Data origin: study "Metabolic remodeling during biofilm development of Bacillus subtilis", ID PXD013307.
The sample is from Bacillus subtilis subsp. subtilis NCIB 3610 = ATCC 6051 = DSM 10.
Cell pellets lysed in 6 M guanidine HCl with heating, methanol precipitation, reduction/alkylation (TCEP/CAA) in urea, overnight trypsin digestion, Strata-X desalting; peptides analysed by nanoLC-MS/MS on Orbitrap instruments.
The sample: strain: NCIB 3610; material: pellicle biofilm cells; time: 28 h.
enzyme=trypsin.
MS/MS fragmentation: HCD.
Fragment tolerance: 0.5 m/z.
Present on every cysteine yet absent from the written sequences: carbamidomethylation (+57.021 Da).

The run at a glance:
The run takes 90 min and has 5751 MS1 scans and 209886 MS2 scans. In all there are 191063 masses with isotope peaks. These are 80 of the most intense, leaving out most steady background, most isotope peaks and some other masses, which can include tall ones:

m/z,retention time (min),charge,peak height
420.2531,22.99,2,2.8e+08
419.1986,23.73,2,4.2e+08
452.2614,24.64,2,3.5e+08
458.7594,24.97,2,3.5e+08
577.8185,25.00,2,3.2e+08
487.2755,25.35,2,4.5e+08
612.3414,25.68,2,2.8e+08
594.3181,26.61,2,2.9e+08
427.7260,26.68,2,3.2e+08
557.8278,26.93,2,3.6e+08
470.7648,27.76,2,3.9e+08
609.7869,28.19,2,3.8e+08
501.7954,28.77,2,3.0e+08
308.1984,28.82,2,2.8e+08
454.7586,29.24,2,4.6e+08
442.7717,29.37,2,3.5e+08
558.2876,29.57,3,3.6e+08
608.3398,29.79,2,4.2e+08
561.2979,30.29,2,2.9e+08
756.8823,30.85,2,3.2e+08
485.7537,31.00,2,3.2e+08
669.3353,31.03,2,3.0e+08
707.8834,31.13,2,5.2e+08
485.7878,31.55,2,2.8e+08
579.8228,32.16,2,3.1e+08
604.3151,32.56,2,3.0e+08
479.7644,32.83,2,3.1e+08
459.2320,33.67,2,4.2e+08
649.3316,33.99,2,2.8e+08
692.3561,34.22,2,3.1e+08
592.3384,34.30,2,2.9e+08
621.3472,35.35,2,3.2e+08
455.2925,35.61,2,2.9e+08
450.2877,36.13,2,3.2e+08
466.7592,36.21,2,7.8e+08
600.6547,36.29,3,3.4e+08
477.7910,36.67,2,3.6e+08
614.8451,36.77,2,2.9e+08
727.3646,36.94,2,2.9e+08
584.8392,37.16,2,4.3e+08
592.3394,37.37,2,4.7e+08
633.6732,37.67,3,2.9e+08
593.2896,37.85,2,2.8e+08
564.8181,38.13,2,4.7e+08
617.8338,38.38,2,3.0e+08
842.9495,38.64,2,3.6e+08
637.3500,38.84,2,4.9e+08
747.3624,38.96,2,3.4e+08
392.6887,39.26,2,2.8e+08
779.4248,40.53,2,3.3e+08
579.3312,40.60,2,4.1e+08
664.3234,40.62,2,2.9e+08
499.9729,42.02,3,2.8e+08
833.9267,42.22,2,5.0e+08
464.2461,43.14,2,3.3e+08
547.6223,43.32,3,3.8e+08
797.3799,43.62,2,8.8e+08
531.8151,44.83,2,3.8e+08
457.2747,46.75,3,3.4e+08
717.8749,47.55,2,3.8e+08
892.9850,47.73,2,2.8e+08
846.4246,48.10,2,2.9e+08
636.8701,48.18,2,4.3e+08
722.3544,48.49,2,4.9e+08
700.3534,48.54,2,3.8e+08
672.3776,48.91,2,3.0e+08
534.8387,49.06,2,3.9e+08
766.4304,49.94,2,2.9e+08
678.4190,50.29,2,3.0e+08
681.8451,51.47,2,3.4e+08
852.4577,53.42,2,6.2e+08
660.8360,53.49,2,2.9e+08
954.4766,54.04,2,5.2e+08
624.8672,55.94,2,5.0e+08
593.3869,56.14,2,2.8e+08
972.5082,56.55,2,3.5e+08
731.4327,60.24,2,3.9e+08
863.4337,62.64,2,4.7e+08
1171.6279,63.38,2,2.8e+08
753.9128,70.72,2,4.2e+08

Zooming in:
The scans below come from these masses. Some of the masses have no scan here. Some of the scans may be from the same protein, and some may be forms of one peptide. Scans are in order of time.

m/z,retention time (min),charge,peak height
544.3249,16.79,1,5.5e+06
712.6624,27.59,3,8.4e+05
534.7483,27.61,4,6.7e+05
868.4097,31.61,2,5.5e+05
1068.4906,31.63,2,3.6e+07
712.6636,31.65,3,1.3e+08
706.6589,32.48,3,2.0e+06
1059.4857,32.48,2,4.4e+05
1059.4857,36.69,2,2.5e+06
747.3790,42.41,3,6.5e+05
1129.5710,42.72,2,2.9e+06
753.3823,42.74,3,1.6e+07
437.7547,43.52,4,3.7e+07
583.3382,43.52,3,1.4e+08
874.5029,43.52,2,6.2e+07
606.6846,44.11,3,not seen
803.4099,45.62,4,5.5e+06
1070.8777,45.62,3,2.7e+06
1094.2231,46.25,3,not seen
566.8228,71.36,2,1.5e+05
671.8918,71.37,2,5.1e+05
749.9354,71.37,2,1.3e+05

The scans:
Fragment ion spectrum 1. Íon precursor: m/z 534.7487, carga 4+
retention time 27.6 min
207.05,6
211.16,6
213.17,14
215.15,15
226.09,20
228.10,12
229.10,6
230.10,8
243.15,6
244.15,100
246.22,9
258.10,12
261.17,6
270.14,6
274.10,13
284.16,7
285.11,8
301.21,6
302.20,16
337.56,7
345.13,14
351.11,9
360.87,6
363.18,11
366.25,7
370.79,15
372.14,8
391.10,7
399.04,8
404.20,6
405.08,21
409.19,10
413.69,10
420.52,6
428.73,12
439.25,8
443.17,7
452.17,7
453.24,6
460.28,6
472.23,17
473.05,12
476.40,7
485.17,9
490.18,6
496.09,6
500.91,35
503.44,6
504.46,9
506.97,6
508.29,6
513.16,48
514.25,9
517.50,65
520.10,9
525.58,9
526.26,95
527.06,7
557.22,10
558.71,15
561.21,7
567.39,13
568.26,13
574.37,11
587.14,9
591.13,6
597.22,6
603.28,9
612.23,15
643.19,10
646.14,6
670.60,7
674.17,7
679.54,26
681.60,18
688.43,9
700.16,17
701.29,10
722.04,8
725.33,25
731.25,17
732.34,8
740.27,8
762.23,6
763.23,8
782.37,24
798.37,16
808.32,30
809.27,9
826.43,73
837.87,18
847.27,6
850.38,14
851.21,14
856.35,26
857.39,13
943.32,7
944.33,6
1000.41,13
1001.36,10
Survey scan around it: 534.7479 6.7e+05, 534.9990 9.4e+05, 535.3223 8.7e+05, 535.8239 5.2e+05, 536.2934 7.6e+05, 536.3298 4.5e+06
Candidate peptides:
* VDGEPCTTYIGPDGAGHYVK - very high
Assigned peaks: {"a3": 244.15, "y10++": 500.91, "b2": 215.15, "y10": 1000.41, "y11++": 557.22, "y3": 409.19, "y10 iso1": 1001.36, "y2": 246.22, "y5": 603.28, "y9": 943.32, "b11++": 597.22}

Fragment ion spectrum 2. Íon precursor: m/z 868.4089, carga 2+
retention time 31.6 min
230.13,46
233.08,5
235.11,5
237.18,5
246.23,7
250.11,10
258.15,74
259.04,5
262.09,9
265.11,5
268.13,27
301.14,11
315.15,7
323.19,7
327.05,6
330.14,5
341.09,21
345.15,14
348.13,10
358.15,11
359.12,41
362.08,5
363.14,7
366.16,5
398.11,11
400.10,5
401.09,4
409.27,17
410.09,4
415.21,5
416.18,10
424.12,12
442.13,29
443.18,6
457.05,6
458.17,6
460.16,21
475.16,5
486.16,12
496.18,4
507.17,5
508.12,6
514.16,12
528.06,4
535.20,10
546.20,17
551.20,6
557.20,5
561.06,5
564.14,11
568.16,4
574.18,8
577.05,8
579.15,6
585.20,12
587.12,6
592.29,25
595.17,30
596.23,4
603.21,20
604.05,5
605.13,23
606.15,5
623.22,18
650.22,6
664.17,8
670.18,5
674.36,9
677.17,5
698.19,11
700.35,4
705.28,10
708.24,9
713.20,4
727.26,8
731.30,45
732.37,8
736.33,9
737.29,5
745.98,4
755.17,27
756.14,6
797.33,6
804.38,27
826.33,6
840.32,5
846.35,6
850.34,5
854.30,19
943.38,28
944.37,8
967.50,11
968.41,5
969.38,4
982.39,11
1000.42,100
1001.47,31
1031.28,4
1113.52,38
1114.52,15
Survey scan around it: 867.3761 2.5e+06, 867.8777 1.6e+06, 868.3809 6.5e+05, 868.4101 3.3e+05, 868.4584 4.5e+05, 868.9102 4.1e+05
Compared with scan 1, the neutral mass is about 400.16 Da lighter. Shared peaks include scan 1's y2, y3, y5, y9, y10 and y11++.
Candidate peptides:
* PCTTYIGPDGAGHYVK - very high
Assigned peaks: {"y10": 1000.42, "b2": 258.15, "a2": 230.13, "y7": 731.30, "b3": 359.12, "y11": 1113.52, "y10 iso1": 1001.47, "a5": 595.17, "b4-H2O": 442.13, "y9": 943.38, "b5-H2O": 605.13, "b3-H2O": 341.09, "b4": 460.16, "y5": 603.21, "b5": 623.22, "y4": 546.20, "y3": 409.27, "y11 iso1": 1114.52, "y5-H2O": 585.20, "y10-H2O": 982.39, "y6": 674.36, "a6": 708.24, "b6": 736.33, "y9 iso1": 944.37, "y7 iso1": 732.37, "y2": 246.23, "b4-H2O iso1": 443.18, "y8": 846.35, "b6 iso1": 737.29, "y5 iso1": 604.05, "y11++": 557.20, "b5-H2O iso1": 606.15, "y3 iso1": 410.09}

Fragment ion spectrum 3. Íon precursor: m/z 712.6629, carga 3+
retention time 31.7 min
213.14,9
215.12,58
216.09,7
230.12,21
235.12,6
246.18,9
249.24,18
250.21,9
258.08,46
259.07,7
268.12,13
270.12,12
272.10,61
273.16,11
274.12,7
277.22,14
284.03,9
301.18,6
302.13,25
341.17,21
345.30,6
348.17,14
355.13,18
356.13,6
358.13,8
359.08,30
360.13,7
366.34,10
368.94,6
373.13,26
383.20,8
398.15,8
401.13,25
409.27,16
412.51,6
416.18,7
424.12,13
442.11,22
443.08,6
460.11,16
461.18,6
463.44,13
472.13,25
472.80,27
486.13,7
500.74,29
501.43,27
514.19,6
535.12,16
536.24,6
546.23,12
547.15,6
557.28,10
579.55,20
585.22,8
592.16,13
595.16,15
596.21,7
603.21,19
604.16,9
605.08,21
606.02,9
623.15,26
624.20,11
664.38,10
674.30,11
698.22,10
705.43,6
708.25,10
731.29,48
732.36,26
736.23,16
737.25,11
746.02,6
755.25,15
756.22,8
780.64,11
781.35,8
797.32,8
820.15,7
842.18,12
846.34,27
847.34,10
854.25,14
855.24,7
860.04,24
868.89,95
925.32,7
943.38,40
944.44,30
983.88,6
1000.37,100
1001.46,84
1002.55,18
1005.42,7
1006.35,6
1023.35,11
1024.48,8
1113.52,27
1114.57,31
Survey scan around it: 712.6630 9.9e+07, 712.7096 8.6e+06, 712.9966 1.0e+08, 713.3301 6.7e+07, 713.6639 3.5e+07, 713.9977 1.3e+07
The same neutral mass as scan 1, in a different charge state, but 4 min later. The peaks in common include that scan's b2, y2, y3, y5, y9, y10, y10++ and y11++.
Candidate peptides:
* VDGEPCTTYIGPDGAGHYVK - very high
Assigned peaks: {"y10": 1000.37, "y16++": 868.89, "b3": 272.10, "b2": 215.12, "y7": 731.29, "y9": 943.38, "y9 iso1": 944.44, "y10++": 500.74, "y8": 846.34, "y11": 1113.52, "y7 iso1": 732.36, "a4": 373.13, "y5++": 302.13, "b4": 401.13, "y9++": 472.13, "y5": 603.21, "y3": 409.27, "y4": 546.23, "y6": 674.30, "b9": 1023.35, "y8 iso1": 847.34, "y11++": 557.28, "y5 iso1": 604.16, "y2": 246.18, "b9 iso1": 1024.48, "y5-H2O": 585.22, "y9-H2O": 925.32, "b9-H2O": 1005.42}

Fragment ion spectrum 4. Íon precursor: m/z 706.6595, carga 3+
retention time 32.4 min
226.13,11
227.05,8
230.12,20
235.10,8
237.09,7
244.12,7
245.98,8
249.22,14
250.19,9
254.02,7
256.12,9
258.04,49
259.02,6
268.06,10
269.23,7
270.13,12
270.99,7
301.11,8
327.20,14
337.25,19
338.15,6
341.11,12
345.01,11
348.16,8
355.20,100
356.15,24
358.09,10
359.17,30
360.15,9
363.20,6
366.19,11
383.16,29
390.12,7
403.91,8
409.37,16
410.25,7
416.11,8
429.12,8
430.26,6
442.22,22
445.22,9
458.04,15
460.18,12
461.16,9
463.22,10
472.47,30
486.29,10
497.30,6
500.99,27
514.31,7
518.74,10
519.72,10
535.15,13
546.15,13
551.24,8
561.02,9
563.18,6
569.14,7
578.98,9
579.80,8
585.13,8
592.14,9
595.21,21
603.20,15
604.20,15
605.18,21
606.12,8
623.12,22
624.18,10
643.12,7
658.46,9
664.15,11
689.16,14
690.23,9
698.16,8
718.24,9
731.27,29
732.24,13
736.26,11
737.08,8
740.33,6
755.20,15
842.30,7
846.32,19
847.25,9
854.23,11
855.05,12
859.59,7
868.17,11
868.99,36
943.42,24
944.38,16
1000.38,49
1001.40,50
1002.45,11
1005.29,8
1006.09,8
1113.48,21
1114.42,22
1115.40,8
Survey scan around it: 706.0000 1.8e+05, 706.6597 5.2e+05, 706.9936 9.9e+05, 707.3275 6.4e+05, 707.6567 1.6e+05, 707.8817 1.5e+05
Candidate peptides:
* VD[-18.0106]GEPCTTYIGPDGAGHYVK - low
* VDGE[-18.0106]PCTTYIGPDGAGHYVK - very low
* VDGEPCT[-18.0106]TYIGPDGAGHYVK - very low
Assigned peaks (best match): {"y19-H2O++ or y19-NH3++": 1001.40, "y10": 1000.38, "y9++": 472.47, "y7": 731.27, "b4": 383.16, "y9": 943.42, "y11": 1113.48, "y8": 846.32, "y9 iso1": 944.38, "y5": 603.20, "y13++": 689.16, "y4": 546.15, "y7 iso1": 732.24, "y8 iso1": 847.25, "b9": 1005.29, "y2": 245.98, "b3": 254.02, "b8": 842.30, "y14++": 740.33}

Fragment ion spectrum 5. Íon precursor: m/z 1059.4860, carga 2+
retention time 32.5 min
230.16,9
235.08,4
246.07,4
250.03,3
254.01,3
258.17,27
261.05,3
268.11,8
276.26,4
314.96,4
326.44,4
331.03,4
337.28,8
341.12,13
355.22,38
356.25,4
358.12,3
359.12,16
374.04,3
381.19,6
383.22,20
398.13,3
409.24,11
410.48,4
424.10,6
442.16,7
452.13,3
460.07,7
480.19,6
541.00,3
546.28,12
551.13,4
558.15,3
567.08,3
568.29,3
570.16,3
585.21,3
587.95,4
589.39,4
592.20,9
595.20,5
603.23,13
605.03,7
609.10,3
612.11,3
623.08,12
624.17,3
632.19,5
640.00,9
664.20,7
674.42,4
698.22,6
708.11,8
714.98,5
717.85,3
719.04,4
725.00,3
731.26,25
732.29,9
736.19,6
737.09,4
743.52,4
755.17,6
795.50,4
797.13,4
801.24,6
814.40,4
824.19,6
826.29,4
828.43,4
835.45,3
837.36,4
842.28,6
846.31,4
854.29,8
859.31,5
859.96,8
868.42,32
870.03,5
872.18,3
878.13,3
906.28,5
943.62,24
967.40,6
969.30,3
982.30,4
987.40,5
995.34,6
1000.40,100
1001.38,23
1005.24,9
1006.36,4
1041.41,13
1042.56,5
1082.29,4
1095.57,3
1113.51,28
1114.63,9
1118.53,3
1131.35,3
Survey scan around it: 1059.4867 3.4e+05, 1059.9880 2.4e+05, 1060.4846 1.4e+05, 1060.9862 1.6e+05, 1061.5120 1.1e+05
Relative to scan 1, this peptide measures about 18.01 Da lighter. The peaks in common include that scan's y2, y3, y5, y9 and y10.
Candidate peptides:
* VD[-18.0106]GEPCTTYIGPDGAGHYVK - moderate
* VDGE[-18.0106]PCTTYIGPDGAGHYVK - very low
Assigned peaks (best match): {"y10": 1000.40, "a4": 355.22, "y16++": 868.42, "y11": 1113.51, "y7": 731.26, "y9": 943.62, "y10 iso1": 1001.38, "b4": 383.22, "y5": 603.23, "y4": 546.28, "y3": 409.24, "y11 iso1": 1114.63, "b9": 1005.24, "y7 iso1": 732.29, "b6": 640.00, "b5": 480.19, "b8-H2O": 824.19, "b8": 842.28, "b9-H2O": 987.40, "y6": 674.42, "y8": 846.31, "y2": 246.07, "b9 iso1": 1006.36, "y11-H2O": 1095.57, "b3": 254.01, "a5": 452.13, "b10": 1118.53}

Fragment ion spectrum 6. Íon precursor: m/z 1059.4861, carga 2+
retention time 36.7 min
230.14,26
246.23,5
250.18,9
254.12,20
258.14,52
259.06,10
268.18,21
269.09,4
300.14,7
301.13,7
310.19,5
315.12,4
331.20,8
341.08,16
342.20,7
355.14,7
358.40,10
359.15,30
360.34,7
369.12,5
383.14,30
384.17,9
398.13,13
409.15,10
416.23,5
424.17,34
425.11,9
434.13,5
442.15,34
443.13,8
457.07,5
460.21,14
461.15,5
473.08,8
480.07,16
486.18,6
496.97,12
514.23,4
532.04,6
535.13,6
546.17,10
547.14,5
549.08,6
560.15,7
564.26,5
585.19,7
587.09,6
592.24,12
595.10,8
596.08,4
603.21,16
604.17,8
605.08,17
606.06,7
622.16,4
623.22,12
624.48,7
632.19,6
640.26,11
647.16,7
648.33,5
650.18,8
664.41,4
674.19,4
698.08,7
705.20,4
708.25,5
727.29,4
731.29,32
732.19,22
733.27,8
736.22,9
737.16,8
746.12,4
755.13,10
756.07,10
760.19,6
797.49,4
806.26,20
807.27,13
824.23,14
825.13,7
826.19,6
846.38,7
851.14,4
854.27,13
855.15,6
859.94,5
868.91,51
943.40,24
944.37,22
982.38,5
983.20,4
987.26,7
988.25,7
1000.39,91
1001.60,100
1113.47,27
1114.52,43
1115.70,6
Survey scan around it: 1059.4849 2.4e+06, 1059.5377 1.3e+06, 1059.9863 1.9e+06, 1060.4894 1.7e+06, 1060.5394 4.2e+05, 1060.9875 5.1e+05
Against scan 1, this peptide measures about 18.01 Da lighter. Recurring here: scan 1's y2, y3, y5, y9 and y10.
Candidate peptides:
* VD[-18.0106]GEPCTTYIGPDGAGHYVK - moderate
* VDGE[-18.0106]PCTTYIGPDGAGHYVK - very low
Assigned peaks (best match): {"y10": 1000.39, "y16++": 868.91, "y7": 731.29, "b4": 383.14, "y11": 1113.47, "y9": 943.40, "b3": 254.12, "b5": 480.07, "y5": 603.21, "b8-H2O": 824.23, "b6": 640.26, "y4": 546.17, "y3": 409.15, "b4 iso1": 384.17, "y5 iso1": 604.17, "a4": 355.14, "b9-H2O": 987.26, "b8-H2O iso1": 825.13, "y5-H2O": 585.19, "y8": 846.38, "y10-H2O": 982.38, "y2": 246.23, "y4 iso1": 547.14, "y6": 674.19, "b6-H2O": 622.16, "y10-H2O iso1": 983.20}

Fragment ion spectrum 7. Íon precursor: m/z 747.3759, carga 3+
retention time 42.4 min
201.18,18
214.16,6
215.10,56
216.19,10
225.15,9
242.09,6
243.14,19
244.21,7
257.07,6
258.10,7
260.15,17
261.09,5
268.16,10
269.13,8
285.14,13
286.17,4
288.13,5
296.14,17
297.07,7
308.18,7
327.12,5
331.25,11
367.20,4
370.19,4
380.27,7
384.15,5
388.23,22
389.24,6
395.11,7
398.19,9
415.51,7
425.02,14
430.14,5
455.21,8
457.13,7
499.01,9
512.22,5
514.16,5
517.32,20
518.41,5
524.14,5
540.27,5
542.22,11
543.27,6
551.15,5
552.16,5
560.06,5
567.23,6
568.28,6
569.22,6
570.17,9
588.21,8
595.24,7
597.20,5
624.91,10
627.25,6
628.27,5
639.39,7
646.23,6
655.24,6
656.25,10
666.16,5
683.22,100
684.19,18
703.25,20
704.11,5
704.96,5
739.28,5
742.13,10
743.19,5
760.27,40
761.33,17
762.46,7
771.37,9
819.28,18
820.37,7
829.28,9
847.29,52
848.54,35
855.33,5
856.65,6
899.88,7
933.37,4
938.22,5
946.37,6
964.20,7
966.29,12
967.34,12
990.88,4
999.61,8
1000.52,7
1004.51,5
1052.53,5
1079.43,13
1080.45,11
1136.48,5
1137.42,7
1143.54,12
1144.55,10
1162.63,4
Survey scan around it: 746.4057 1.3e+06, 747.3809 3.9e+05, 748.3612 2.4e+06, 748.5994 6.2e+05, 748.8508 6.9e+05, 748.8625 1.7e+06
Candidate peptides:
* ELAES[-18.0106]GIHFIGTGVSGGEEGALK - low
* ELAESGIHFIGT[-18.0106]GVSGGEEGALK - very low
* ELAE[-18.0106]SGIHFIGTGVSGGEEGALK - very low
Assigned peaks (best match): {"a2": 215.10, "y9": 847.29, "y8": 760.27, "y4": 388.23, "y5": 517.32, "y7": 703.25, "b2 or y2-NH3": 243.14, "b8": 819.28, "y2": 260.15, "b3-H2O": 296.14, "y8 iso1": 761.33, "b4-H2O": 425.02, "b6++": 285.14, "b10": 1079.43, "b9": 966.29, "y3": 331.25, "y9-H2O": 829.28, "y21++": 999.61, "b8 iso1": 820.37, "y2-H2O": 242.09, "y4 iso1": 389.24, "y10": 946.37, "y6": 646.23, "y5 iso1": 518.41, "b5": 512.22, "y7 iso1": 704.11, "b6-H2O": 551.15, "b11": 1136.48, "y4-H2O": 370.19}

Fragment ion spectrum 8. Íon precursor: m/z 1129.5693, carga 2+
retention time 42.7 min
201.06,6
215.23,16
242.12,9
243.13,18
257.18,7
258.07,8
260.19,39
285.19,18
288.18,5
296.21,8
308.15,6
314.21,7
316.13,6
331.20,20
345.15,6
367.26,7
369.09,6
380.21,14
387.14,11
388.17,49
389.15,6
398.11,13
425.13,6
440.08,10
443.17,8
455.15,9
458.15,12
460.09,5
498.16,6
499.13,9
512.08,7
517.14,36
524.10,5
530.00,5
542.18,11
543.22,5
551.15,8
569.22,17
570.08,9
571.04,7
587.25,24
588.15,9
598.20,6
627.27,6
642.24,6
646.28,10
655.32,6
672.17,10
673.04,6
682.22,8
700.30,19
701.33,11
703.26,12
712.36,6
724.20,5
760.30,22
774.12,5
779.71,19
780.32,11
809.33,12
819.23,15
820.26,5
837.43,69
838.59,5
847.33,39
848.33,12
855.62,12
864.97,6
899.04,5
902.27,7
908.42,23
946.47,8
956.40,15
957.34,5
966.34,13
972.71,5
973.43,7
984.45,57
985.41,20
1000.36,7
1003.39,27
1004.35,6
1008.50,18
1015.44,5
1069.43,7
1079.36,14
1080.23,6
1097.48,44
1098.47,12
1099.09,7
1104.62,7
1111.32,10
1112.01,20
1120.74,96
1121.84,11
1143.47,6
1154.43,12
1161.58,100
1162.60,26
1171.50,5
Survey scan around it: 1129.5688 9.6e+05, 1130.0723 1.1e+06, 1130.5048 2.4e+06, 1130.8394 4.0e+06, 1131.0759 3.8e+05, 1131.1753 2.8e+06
Candidate peptides:
* ELAESGIHFIGTGVSGGEEGALK - very high
Assigned peaks: {"y13": 1161.58, "parent-H2O++": 1120.74, "b8": 837.43, "b9": 984.45, "y4": 388.17, "b10": 1097.48, "y2": 260.19, "y9": 847.33, "y5": 517.14, "y11": 1003.39, "y13 iso1": 1162.60, "b6": 587.25, "y19++": 908.42, "y8": 760.30, "y3": 331.20, "b7": 700.30, "b2": 243.13, "y21++": 1008.50, "b6-H2O": 569.22, "a2": 215.23, "a9": 956.40, "b9-H2O": 966.34, "b11": 1154.43, "a8": 809.33, "y7": 703.26, "y9 iso1": 848.33, "b10 iso1": 1098.47, "b7 iso1": 701.33, "y6": 646.28, "y2-H2O": 242.12, "b6 iso1": 588.15, "b3-H2O": 296.21, "b7-H2O": 682.22, "b4": 443.17, "y10": 946.47, "y12": 1104.62, "a10": 1069.43, "y11 iso1": 1004.35, "y13-H2O": 1143.47, "y18++": 864.97, "b4-H2O": 425.13, "y4 iso1": 389.15, "b8 iso1": 838.59}

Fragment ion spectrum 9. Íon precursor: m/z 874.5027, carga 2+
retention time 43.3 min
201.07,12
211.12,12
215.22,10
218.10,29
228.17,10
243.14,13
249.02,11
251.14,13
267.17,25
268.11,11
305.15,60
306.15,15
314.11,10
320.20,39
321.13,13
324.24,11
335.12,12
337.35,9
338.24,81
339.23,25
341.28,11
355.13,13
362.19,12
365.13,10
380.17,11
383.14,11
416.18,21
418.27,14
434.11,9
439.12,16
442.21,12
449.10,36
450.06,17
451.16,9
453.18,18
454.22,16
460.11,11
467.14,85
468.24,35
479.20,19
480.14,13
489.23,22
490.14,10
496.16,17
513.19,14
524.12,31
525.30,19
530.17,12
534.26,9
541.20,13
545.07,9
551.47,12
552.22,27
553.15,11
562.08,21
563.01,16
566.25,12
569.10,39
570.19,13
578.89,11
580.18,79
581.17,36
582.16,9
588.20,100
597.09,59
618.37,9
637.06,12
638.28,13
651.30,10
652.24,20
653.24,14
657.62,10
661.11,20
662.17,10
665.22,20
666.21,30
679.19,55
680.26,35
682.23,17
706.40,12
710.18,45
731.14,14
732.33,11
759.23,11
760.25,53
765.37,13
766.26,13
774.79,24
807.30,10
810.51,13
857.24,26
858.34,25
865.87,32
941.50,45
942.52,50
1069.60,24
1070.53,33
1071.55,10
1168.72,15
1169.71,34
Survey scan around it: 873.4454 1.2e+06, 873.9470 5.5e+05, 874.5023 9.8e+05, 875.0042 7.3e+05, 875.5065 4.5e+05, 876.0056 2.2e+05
Candidate peptides:
* EAHELVKPILEAISAK - very high
Assigned peaks: {"b4": 467.14, "b3": 338.24, "b5": 580.18, "y3": 305.15, "b6": 679.19, "y9": 941.50, "b4-H2O": 449.10, "b5 iso1": 581.17, "b4 iso1": 468.24, "y2": 218.10, "a5": 552.22, "y10": 1069.60, "y5": 489.23, "a4": 439.12, "y11": 1168.72, "y4": 418.27, "b2": 201.07, "y5 iso1": 490.14, "a6": 651.30, "b7": 807.30, "y6": 618.37}

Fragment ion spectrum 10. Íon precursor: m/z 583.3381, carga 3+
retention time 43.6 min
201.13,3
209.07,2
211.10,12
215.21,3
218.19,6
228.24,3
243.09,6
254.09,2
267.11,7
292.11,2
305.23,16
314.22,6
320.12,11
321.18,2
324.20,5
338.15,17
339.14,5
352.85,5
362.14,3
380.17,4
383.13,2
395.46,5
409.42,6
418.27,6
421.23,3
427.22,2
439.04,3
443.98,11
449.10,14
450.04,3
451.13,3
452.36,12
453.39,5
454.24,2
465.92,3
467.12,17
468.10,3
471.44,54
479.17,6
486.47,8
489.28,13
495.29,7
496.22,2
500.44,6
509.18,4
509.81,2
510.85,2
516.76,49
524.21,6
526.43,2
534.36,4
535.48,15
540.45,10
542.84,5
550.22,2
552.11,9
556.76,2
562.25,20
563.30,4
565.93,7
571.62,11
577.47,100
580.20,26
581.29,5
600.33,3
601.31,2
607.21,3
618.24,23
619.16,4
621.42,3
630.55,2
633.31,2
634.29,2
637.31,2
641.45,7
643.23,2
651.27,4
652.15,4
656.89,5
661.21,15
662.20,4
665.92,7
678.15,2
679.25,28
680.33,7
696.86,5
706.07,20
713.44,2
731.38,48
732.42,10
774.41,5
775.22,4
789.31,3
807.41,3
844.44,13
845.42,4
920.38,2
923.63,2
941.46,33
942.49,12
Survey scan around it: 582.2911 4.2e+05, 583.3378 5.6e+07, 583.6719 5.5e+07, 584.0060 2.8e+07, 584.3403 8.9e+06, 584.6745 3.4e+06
Same neutral mass as scan 9, in a different charge state and at about the same time. The peaks in common include that scan's b5, b6, b7, y3, y4, y5, y6 and y9.
Candidate peptides:
* EAHELVKPILEAISAK - very high
Assigned peaks: {"parent-H2O+++": 577.47, "y9++": 471.44, "y14+++": 516.76, "y7": 731.38, "y9": 941.46, "b6": 679.25, "b5": 580.20, "y6": 618.24, "y13++": 706.07, "b5-H2O": 562.25, "b3": 338.15, "b4": 467.12, "y3": 305.23, "b6-H2O": 661.21, "y10++": 535.48, "b4-H2O": 449.10, "y5": 489.28, "y8": 844.44, "y9 iso1": 942.49, "b3-H2O": 320.12, "y15+++": 540.45, "y7 iso1": 732.42, "b6 iso1": 680.33, "y4": 418.27, "b5 iso1": 581.29, "y14++": 774.41, "y6 iso1": 619.16, "b6-H2O iso1": 662.20, "y8 iso1": 845.42, "b5-H2O iso1": 563.30, "b7-H2O": 789.31, "b7": 807.41, "b4-H2O iso1": 450.04, "b4 iso1": 468.10}

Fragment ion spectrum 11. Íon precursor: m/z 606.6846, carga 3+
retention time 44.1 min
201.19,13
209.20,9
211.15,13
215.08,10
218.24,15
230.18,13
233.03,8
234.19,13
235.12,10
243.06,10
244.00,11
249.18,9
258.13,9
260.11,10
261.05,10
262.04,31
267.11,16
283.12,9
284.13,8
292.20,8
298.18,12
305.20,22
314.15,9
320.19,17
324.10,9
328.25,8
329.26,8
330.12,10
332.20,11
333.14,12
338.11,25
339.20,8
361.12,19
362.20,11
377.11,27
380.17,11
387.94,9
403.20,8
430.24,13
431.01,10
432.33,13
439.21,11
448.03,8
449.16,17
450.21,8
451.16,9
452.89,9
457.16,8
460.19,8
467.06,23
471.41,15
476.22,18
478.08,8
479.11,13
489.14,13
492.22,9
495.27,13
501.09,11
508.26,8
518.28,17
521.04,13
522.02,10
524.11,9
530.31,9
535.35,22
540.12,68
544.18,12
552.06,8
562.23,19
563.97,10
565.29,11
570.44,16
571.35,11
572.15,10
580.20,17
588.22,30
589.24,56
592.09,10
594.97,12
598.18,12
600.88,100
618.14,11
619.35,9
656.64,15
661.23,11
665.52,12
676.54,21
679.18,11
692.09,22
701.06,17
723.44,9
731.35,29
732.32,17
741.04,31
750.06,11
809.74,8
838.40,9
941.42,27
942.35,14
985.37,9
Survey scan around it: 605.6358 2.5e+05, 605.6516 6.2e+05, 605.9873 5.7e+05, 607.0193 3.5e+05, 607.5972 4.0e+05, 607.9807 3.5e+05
Against scan 10, the neutral mass is about 70.04 Da heavier. Recurring here: that scan's b3, b4, b5, y3, y7, y9 and y9++. Moved by the same mass, divided by the ion's charge: that scan's y10++ to 570.44, y13++ to 741.04, y14++ to 809.74, y14+++ to 540.12.
Candidate peptides:
* EAHELVK[+70.0419]PILEAISAK - high
Assigned peaks: {"y14+++": 540.12, "y13++": 741.04, "y7": 731.35, "y9": 941.42, "b3": 338.11, "b4": 467.06, "y3": 305.20, "y12++": 676.54, "b5-H2O": 562.23, "y7 iso1": 732.32, "b12++": 701.06, "b5": 580.20, "y10++": 570.44, "y9++": 471.41, "y9 iso1": 942.35, "b4++": 234.19, "b11++": 665.52, "b6-H2O": 661.23, "y14++": 809.74}

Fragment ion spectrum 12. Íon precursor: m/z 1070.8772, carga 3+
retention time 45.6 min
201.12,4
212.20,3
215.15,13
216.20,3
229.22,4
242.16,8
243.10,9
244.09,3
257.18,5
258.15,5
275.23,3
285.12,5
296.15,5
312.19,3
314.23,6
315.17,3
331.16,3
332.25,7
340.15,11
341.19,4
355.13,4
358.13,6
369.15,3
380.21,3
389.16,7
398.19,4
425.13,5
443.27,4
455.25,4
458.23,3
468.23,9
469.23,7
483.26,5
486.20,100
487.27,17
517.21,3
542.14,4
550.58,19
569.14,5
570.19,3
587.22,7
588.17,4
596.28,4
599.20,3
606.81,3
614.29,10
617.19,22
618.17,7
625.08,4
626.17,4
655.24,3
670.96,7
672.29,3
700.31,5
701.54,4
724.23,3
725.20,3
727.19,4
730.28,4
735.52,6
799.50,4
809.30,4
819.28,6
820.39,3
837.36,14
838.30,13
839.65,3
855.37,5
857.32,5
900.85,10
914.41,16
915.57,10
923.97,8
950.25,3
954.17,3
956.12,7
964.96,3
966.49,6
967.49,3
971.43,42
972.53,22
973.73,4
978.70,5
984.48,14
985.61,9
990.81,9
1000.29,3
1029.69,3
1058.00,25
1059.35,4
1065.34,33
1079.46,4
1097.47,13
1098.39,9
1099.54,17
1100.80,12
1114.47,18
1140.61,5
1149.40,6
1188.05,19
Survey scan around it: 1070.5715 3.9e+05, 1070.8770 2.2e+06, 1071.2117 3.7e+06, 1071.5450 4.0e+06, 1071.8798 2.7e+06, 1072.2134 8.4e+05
Compared with scan 8, the neutral mass is about 952.49 Da heavier. Shared peaks include scan 8's b2, b6, b7, b8, b9 and b10.
Candidate peptides:
* ELAESGIHFIGTGVSGGEEGALKGPSIMPGGQK - very high
Assigned peaks: {"y5": 486.20, "y10": 971.43, "y23++": 1058.00, "y6": 617.19, "y10 iso1": 972.53, "y25++": 1188.05, "y11++": 550.58, "y24++": 1114.47, "y5 iso1": 487.27, "y11": 1099.54, "y9": 914.41, "b9": 984.48, "b8": 837.36, "b10": 1097.47, "a2": 215.15, "y9 iso1": 915.57, "y19++": 900.85, "b2": 243.10, "b10 iso1": 1098.39, "y5-H2O": 468.23, "b9 iso1": 985.61, "b6": 587.22, "y4": 389.16, "y6 iso1": 618.17, "b7": 700.31, "b4-H2O": 425.13, "b10-H2O": 1079.46, "y7": 730.28, "b6 iso1": 588.17, "y6-H2O": 599.20}

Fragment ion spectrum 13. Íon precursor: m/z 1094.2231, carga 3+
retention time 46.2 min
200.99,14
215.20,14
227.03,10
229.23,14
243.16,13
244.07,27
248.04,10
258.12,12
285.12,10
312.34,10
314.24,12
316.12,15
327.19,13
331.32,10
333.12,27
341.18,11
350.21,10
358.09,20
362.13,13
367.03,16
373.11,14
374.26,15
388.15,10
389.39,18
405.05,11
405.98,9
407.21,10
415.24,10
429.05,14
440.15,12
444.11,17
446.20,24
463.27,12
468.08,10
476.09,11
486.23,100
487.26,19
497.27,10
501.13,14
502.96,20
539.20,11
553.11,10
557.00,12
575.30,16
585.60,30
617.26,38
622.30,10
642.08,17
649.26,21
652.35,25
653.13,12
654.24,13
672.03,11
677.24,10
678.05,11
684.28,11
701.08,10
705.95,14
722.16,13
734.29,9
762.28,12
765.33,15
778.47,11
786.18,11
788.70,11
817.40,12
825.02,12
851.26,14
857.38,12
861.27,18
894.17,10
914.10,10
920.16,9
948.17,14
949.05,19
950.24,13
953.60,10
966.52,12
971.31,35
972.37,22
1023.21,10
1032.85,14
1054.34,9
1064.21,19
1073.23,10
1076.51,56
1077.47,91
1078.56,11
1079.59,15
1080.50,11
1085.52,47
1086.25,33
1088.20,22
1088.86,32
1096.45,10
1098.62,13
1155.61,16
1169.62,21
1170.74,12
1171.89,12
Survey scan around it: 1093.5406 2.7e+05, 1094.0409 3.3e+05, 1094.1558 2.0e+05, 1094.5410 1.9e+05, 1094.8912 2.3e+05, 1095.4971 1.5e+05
Candidate peptides:
* ELAESGIHFIGTGVSGGEEGALK[+70.0419]GPSIMPGGQK - low
Assigned peaks: {"y5": 486.23, "y6": 617.26, "y10": 971.31, "y11++": 585.60, "y10 iso1": 972.37, "y11": 1169.62, "y22++": 1064.21, "y5 iso1": 487.26, "b23++": 1155.61, "b2": 243.16, "y8": 817.40, "y2-NH3": 258.12, "y11 iso1": 1170.74, "b16++": 778.47}

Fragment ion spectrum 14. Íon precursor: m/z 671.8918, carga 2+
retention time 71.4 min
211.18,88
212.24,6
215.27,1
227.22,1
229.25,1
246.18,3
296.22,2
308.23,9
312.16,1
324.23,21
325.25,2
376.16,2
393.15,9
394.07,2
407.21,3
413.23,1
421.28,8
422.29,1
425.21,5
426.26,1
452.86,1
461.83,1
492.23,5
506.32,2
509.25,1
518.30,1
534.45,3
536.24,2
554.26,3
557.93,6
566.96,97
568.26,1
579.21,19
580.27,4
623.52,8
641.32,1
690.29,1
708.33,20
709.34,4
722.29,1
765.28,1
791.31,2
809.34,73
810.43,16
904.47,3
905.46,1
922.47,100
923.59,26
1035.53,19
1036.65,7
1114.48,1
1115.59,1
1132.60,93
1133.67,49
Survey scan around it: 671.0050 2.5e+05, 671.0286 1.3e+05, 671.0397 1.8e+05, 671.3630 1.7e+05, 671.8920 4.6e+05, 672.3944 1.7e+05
Candidate peptides:
* PLPIITESVFAR - very high
Assigned peaks: {"y8": 922.47, "y10++": 566.96, "y10": 1132.60, "b2": 211.18, "y7": 809.34, "y10 iso1": 1133.67, "y8 iso1": 923.59, "y6": 708.33, "y9": 1035.53, "y5": 579.21, "y7 iso1": 810.43, "y3": 393.15, "b3": 308.23, "y11++": 623.52, "b4": 421.28, "y9 iso1": 1036.65, "y10-H2O++": 557.93, "y4": 492.23, "y6 iso1": 709.34, "y5 iso1": 580.27, "b5": 534.45, "y2": 246.18, "y8-H2O": 904.47, "a5": 506.32, "y3 iso1": 394.07, "b4 iso1": 422.29}

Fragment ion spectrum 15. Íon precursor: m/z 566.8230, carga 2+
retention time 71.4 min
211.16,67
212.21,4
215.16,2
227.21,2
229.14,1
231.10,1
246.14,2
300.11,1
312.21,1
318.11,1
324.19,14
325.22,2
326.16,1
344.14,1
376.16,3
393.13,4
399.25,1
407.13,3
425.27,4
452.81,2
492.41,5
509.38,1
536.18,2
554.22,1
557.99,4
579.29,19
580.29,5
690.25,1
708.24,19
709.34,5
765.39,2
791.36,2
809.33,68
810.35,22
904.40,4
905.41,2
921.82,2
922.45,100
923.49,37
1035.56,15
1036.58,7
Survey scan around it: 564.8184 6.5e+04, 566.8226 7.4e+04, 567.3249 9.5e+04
Compared with scan 14, the neutral mass is about 210.14 Da lighter. The two peak together, so the shorter may have broken off the longer in the ion source. Shared peaks include that scan's y2, y3, y4, y5, y6, y7, y8 and y9. Shifted by that mass: that scan's b5 to 324.19 (b3 here).
Candidate peptides:
* PIITESVFAR - very high
Assigned peaks: {"y8": 922.45, "y7": 809.33, "b2": 211.16, "y8 iso1": 923.49, "y7 iso1": 810.35, "y5": 579.29, "y6": 708.24, "y9": 1035.56, "b3": 324.19, "y9 iso1": 1036.58, "y4": 492.41, "y6 iso1": 709.34, "y5 iso1": 580.29, "y3": 393.13, "y8-H2O": 904.40, "parent-H2O++": 557.99, "b4": 425.27, "y3-NH3": 376.16, "b4-H2O": 407.13, "y7-H2O": 791.36, "y2": 246.14}

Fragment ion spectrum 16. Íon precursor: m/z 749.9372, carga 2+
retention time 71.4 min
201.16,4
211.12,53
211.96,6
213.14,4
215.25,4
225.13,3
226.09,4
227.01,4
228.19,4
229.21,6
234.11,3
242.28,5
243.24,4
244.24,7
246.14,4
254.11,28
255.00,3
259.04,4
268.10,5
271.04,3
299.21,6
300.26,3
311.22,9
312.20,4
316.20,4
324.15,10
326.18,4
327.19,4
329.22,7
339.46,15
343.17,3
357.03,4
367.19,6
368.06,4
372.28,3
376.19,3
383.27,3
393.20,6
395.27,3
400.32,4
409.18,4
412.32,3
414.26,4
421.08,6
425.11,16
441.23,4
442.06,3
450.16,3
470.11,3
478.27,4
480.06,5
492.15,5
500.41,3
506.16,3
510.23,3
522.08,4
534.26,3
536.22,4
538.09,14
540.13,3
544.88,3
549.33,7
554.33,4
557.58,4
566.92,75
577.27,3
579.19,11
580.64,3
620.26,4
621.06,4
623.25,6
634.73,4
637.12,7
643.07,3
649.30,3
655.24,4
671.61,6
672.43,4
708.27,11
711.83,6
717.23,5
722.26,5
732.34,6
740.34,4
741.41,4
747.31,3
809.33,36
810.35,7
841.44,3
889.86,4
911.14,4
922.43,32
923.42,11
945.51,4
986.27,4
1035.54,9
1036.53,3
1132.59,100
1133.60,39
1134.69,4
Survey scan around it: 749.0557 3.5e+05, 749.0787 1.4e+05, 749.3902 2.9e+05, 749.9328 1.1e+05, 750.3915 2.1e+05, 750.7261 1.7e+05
Against scan 14, this peptide measures about 156.09 Da heavier. The two peak together, so the shorter may have broken off the longer in the ion source. Shared peaks include scan 14's y4, y5, y6, y7, y8, y9, y10 and y10++. Shifted by that mass: scan 14's b2 to 367.19 (b4 here), b4 to 577.27 (b6 here).
Candidate peptides:
* GVPLPIITESVFAR - very high
Assigned peaks: {"y10": 1132.59, "y10++": 566.92, "y10 iso1": 1133.60, "y7": 809.33, "y8": 922.43, "b3": 254.11, "y6": 708.27, "y5": 579.19, "y8 iso1": 923.42, "y9": 1035.54, "a6": 549.33, "y7 iso1": 810.35, "y3": 393.20, "b4": 367.19, "y4": 492.15, "a3": 226.09, "y2": 246.14, "y3-NH3": 376.19, "y9 iso1": 1036.53, "b6": 577.27}

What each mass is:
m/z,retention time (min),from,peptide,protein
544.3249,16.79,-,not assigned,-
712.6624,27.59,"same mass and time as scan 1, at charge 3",VDGEPCTTYIGPDGAGHYVK,gndA
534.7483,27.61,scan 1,VDGEPCTTYIGPDGAGHYVK,gndA
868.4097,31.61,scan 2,PCTTYIGPDGAGHYVK,gndA
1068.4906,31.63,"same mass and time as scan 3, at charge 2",VDGEPCTTYIGPDGAGHYVK,gndA
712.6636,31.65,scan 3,VDGEPCTTYIGPDGAGHYVK,gndA
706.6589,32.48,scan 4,VD[-18.0106]GEPCTTYIGPDGAGHYVK (only a guess),"gndA, if the peptide is right"
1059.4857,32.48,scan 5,VD[-18.0106]GEPCTTYIGPDGAGHYVK (site uncertain),gndA
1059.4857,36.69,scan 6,VD[-18.0106]GEPCTTYIGPDGAGHYVK (site uncertain),gndA
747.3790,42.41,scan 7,ELAES[-18.0106]GIHFIGTGVSGGEEGALK (site uncertain),gndA
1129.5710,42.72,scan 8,ELAESGIHFIGTGVSGGEEGALK,gndA
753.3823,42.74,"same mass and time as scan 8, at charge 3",ELAESGIHFIGTGVSGGEEGALK,gndA
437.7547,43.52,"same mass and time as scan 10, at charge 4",EAHELVKPILEAISAK,gndA
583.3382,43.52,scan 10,EAHELVKPILEAISAK,gndA
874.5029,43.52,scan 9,EAHELVKPILEAISAK,gndA
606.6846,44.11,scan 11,EAHELVK[+70.0419]PILEAISAK,gndA
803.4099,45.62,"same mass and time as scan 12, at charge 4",ELAESGIHFIGTGVSGGEEGALKGPSIMPGGQK,gndA
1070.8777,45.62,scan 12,ELAESGIHFIGTGVSGGEEGALKGPSIMPGGQK,gndA
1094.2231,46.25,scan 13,ELAESGIHFIGTGVSGGEEGALK[+70.0419]GPSIMPGGQK (only a guess),"gndA, if the peptide is right"
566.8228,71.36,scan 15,PIITESVFAR,gndA
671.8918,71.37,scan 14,PLPIITESVFAR,gndA
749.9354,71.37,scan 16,GVPLPIITESVFAR,gndA

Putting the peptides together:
- Scans 1, 2, 3, 5, 6, 7, 8, 9, 10, 11, 12, 14, 15 and 16: 8 peptides of 6-phosphogluconate dehydrogenase, NADP(+)-dependent, decarboxylating (gndA, P80859). These scans cover residues 114-182 and 274-287 of its 469 residues. Scans 4 and 13 may belong here too.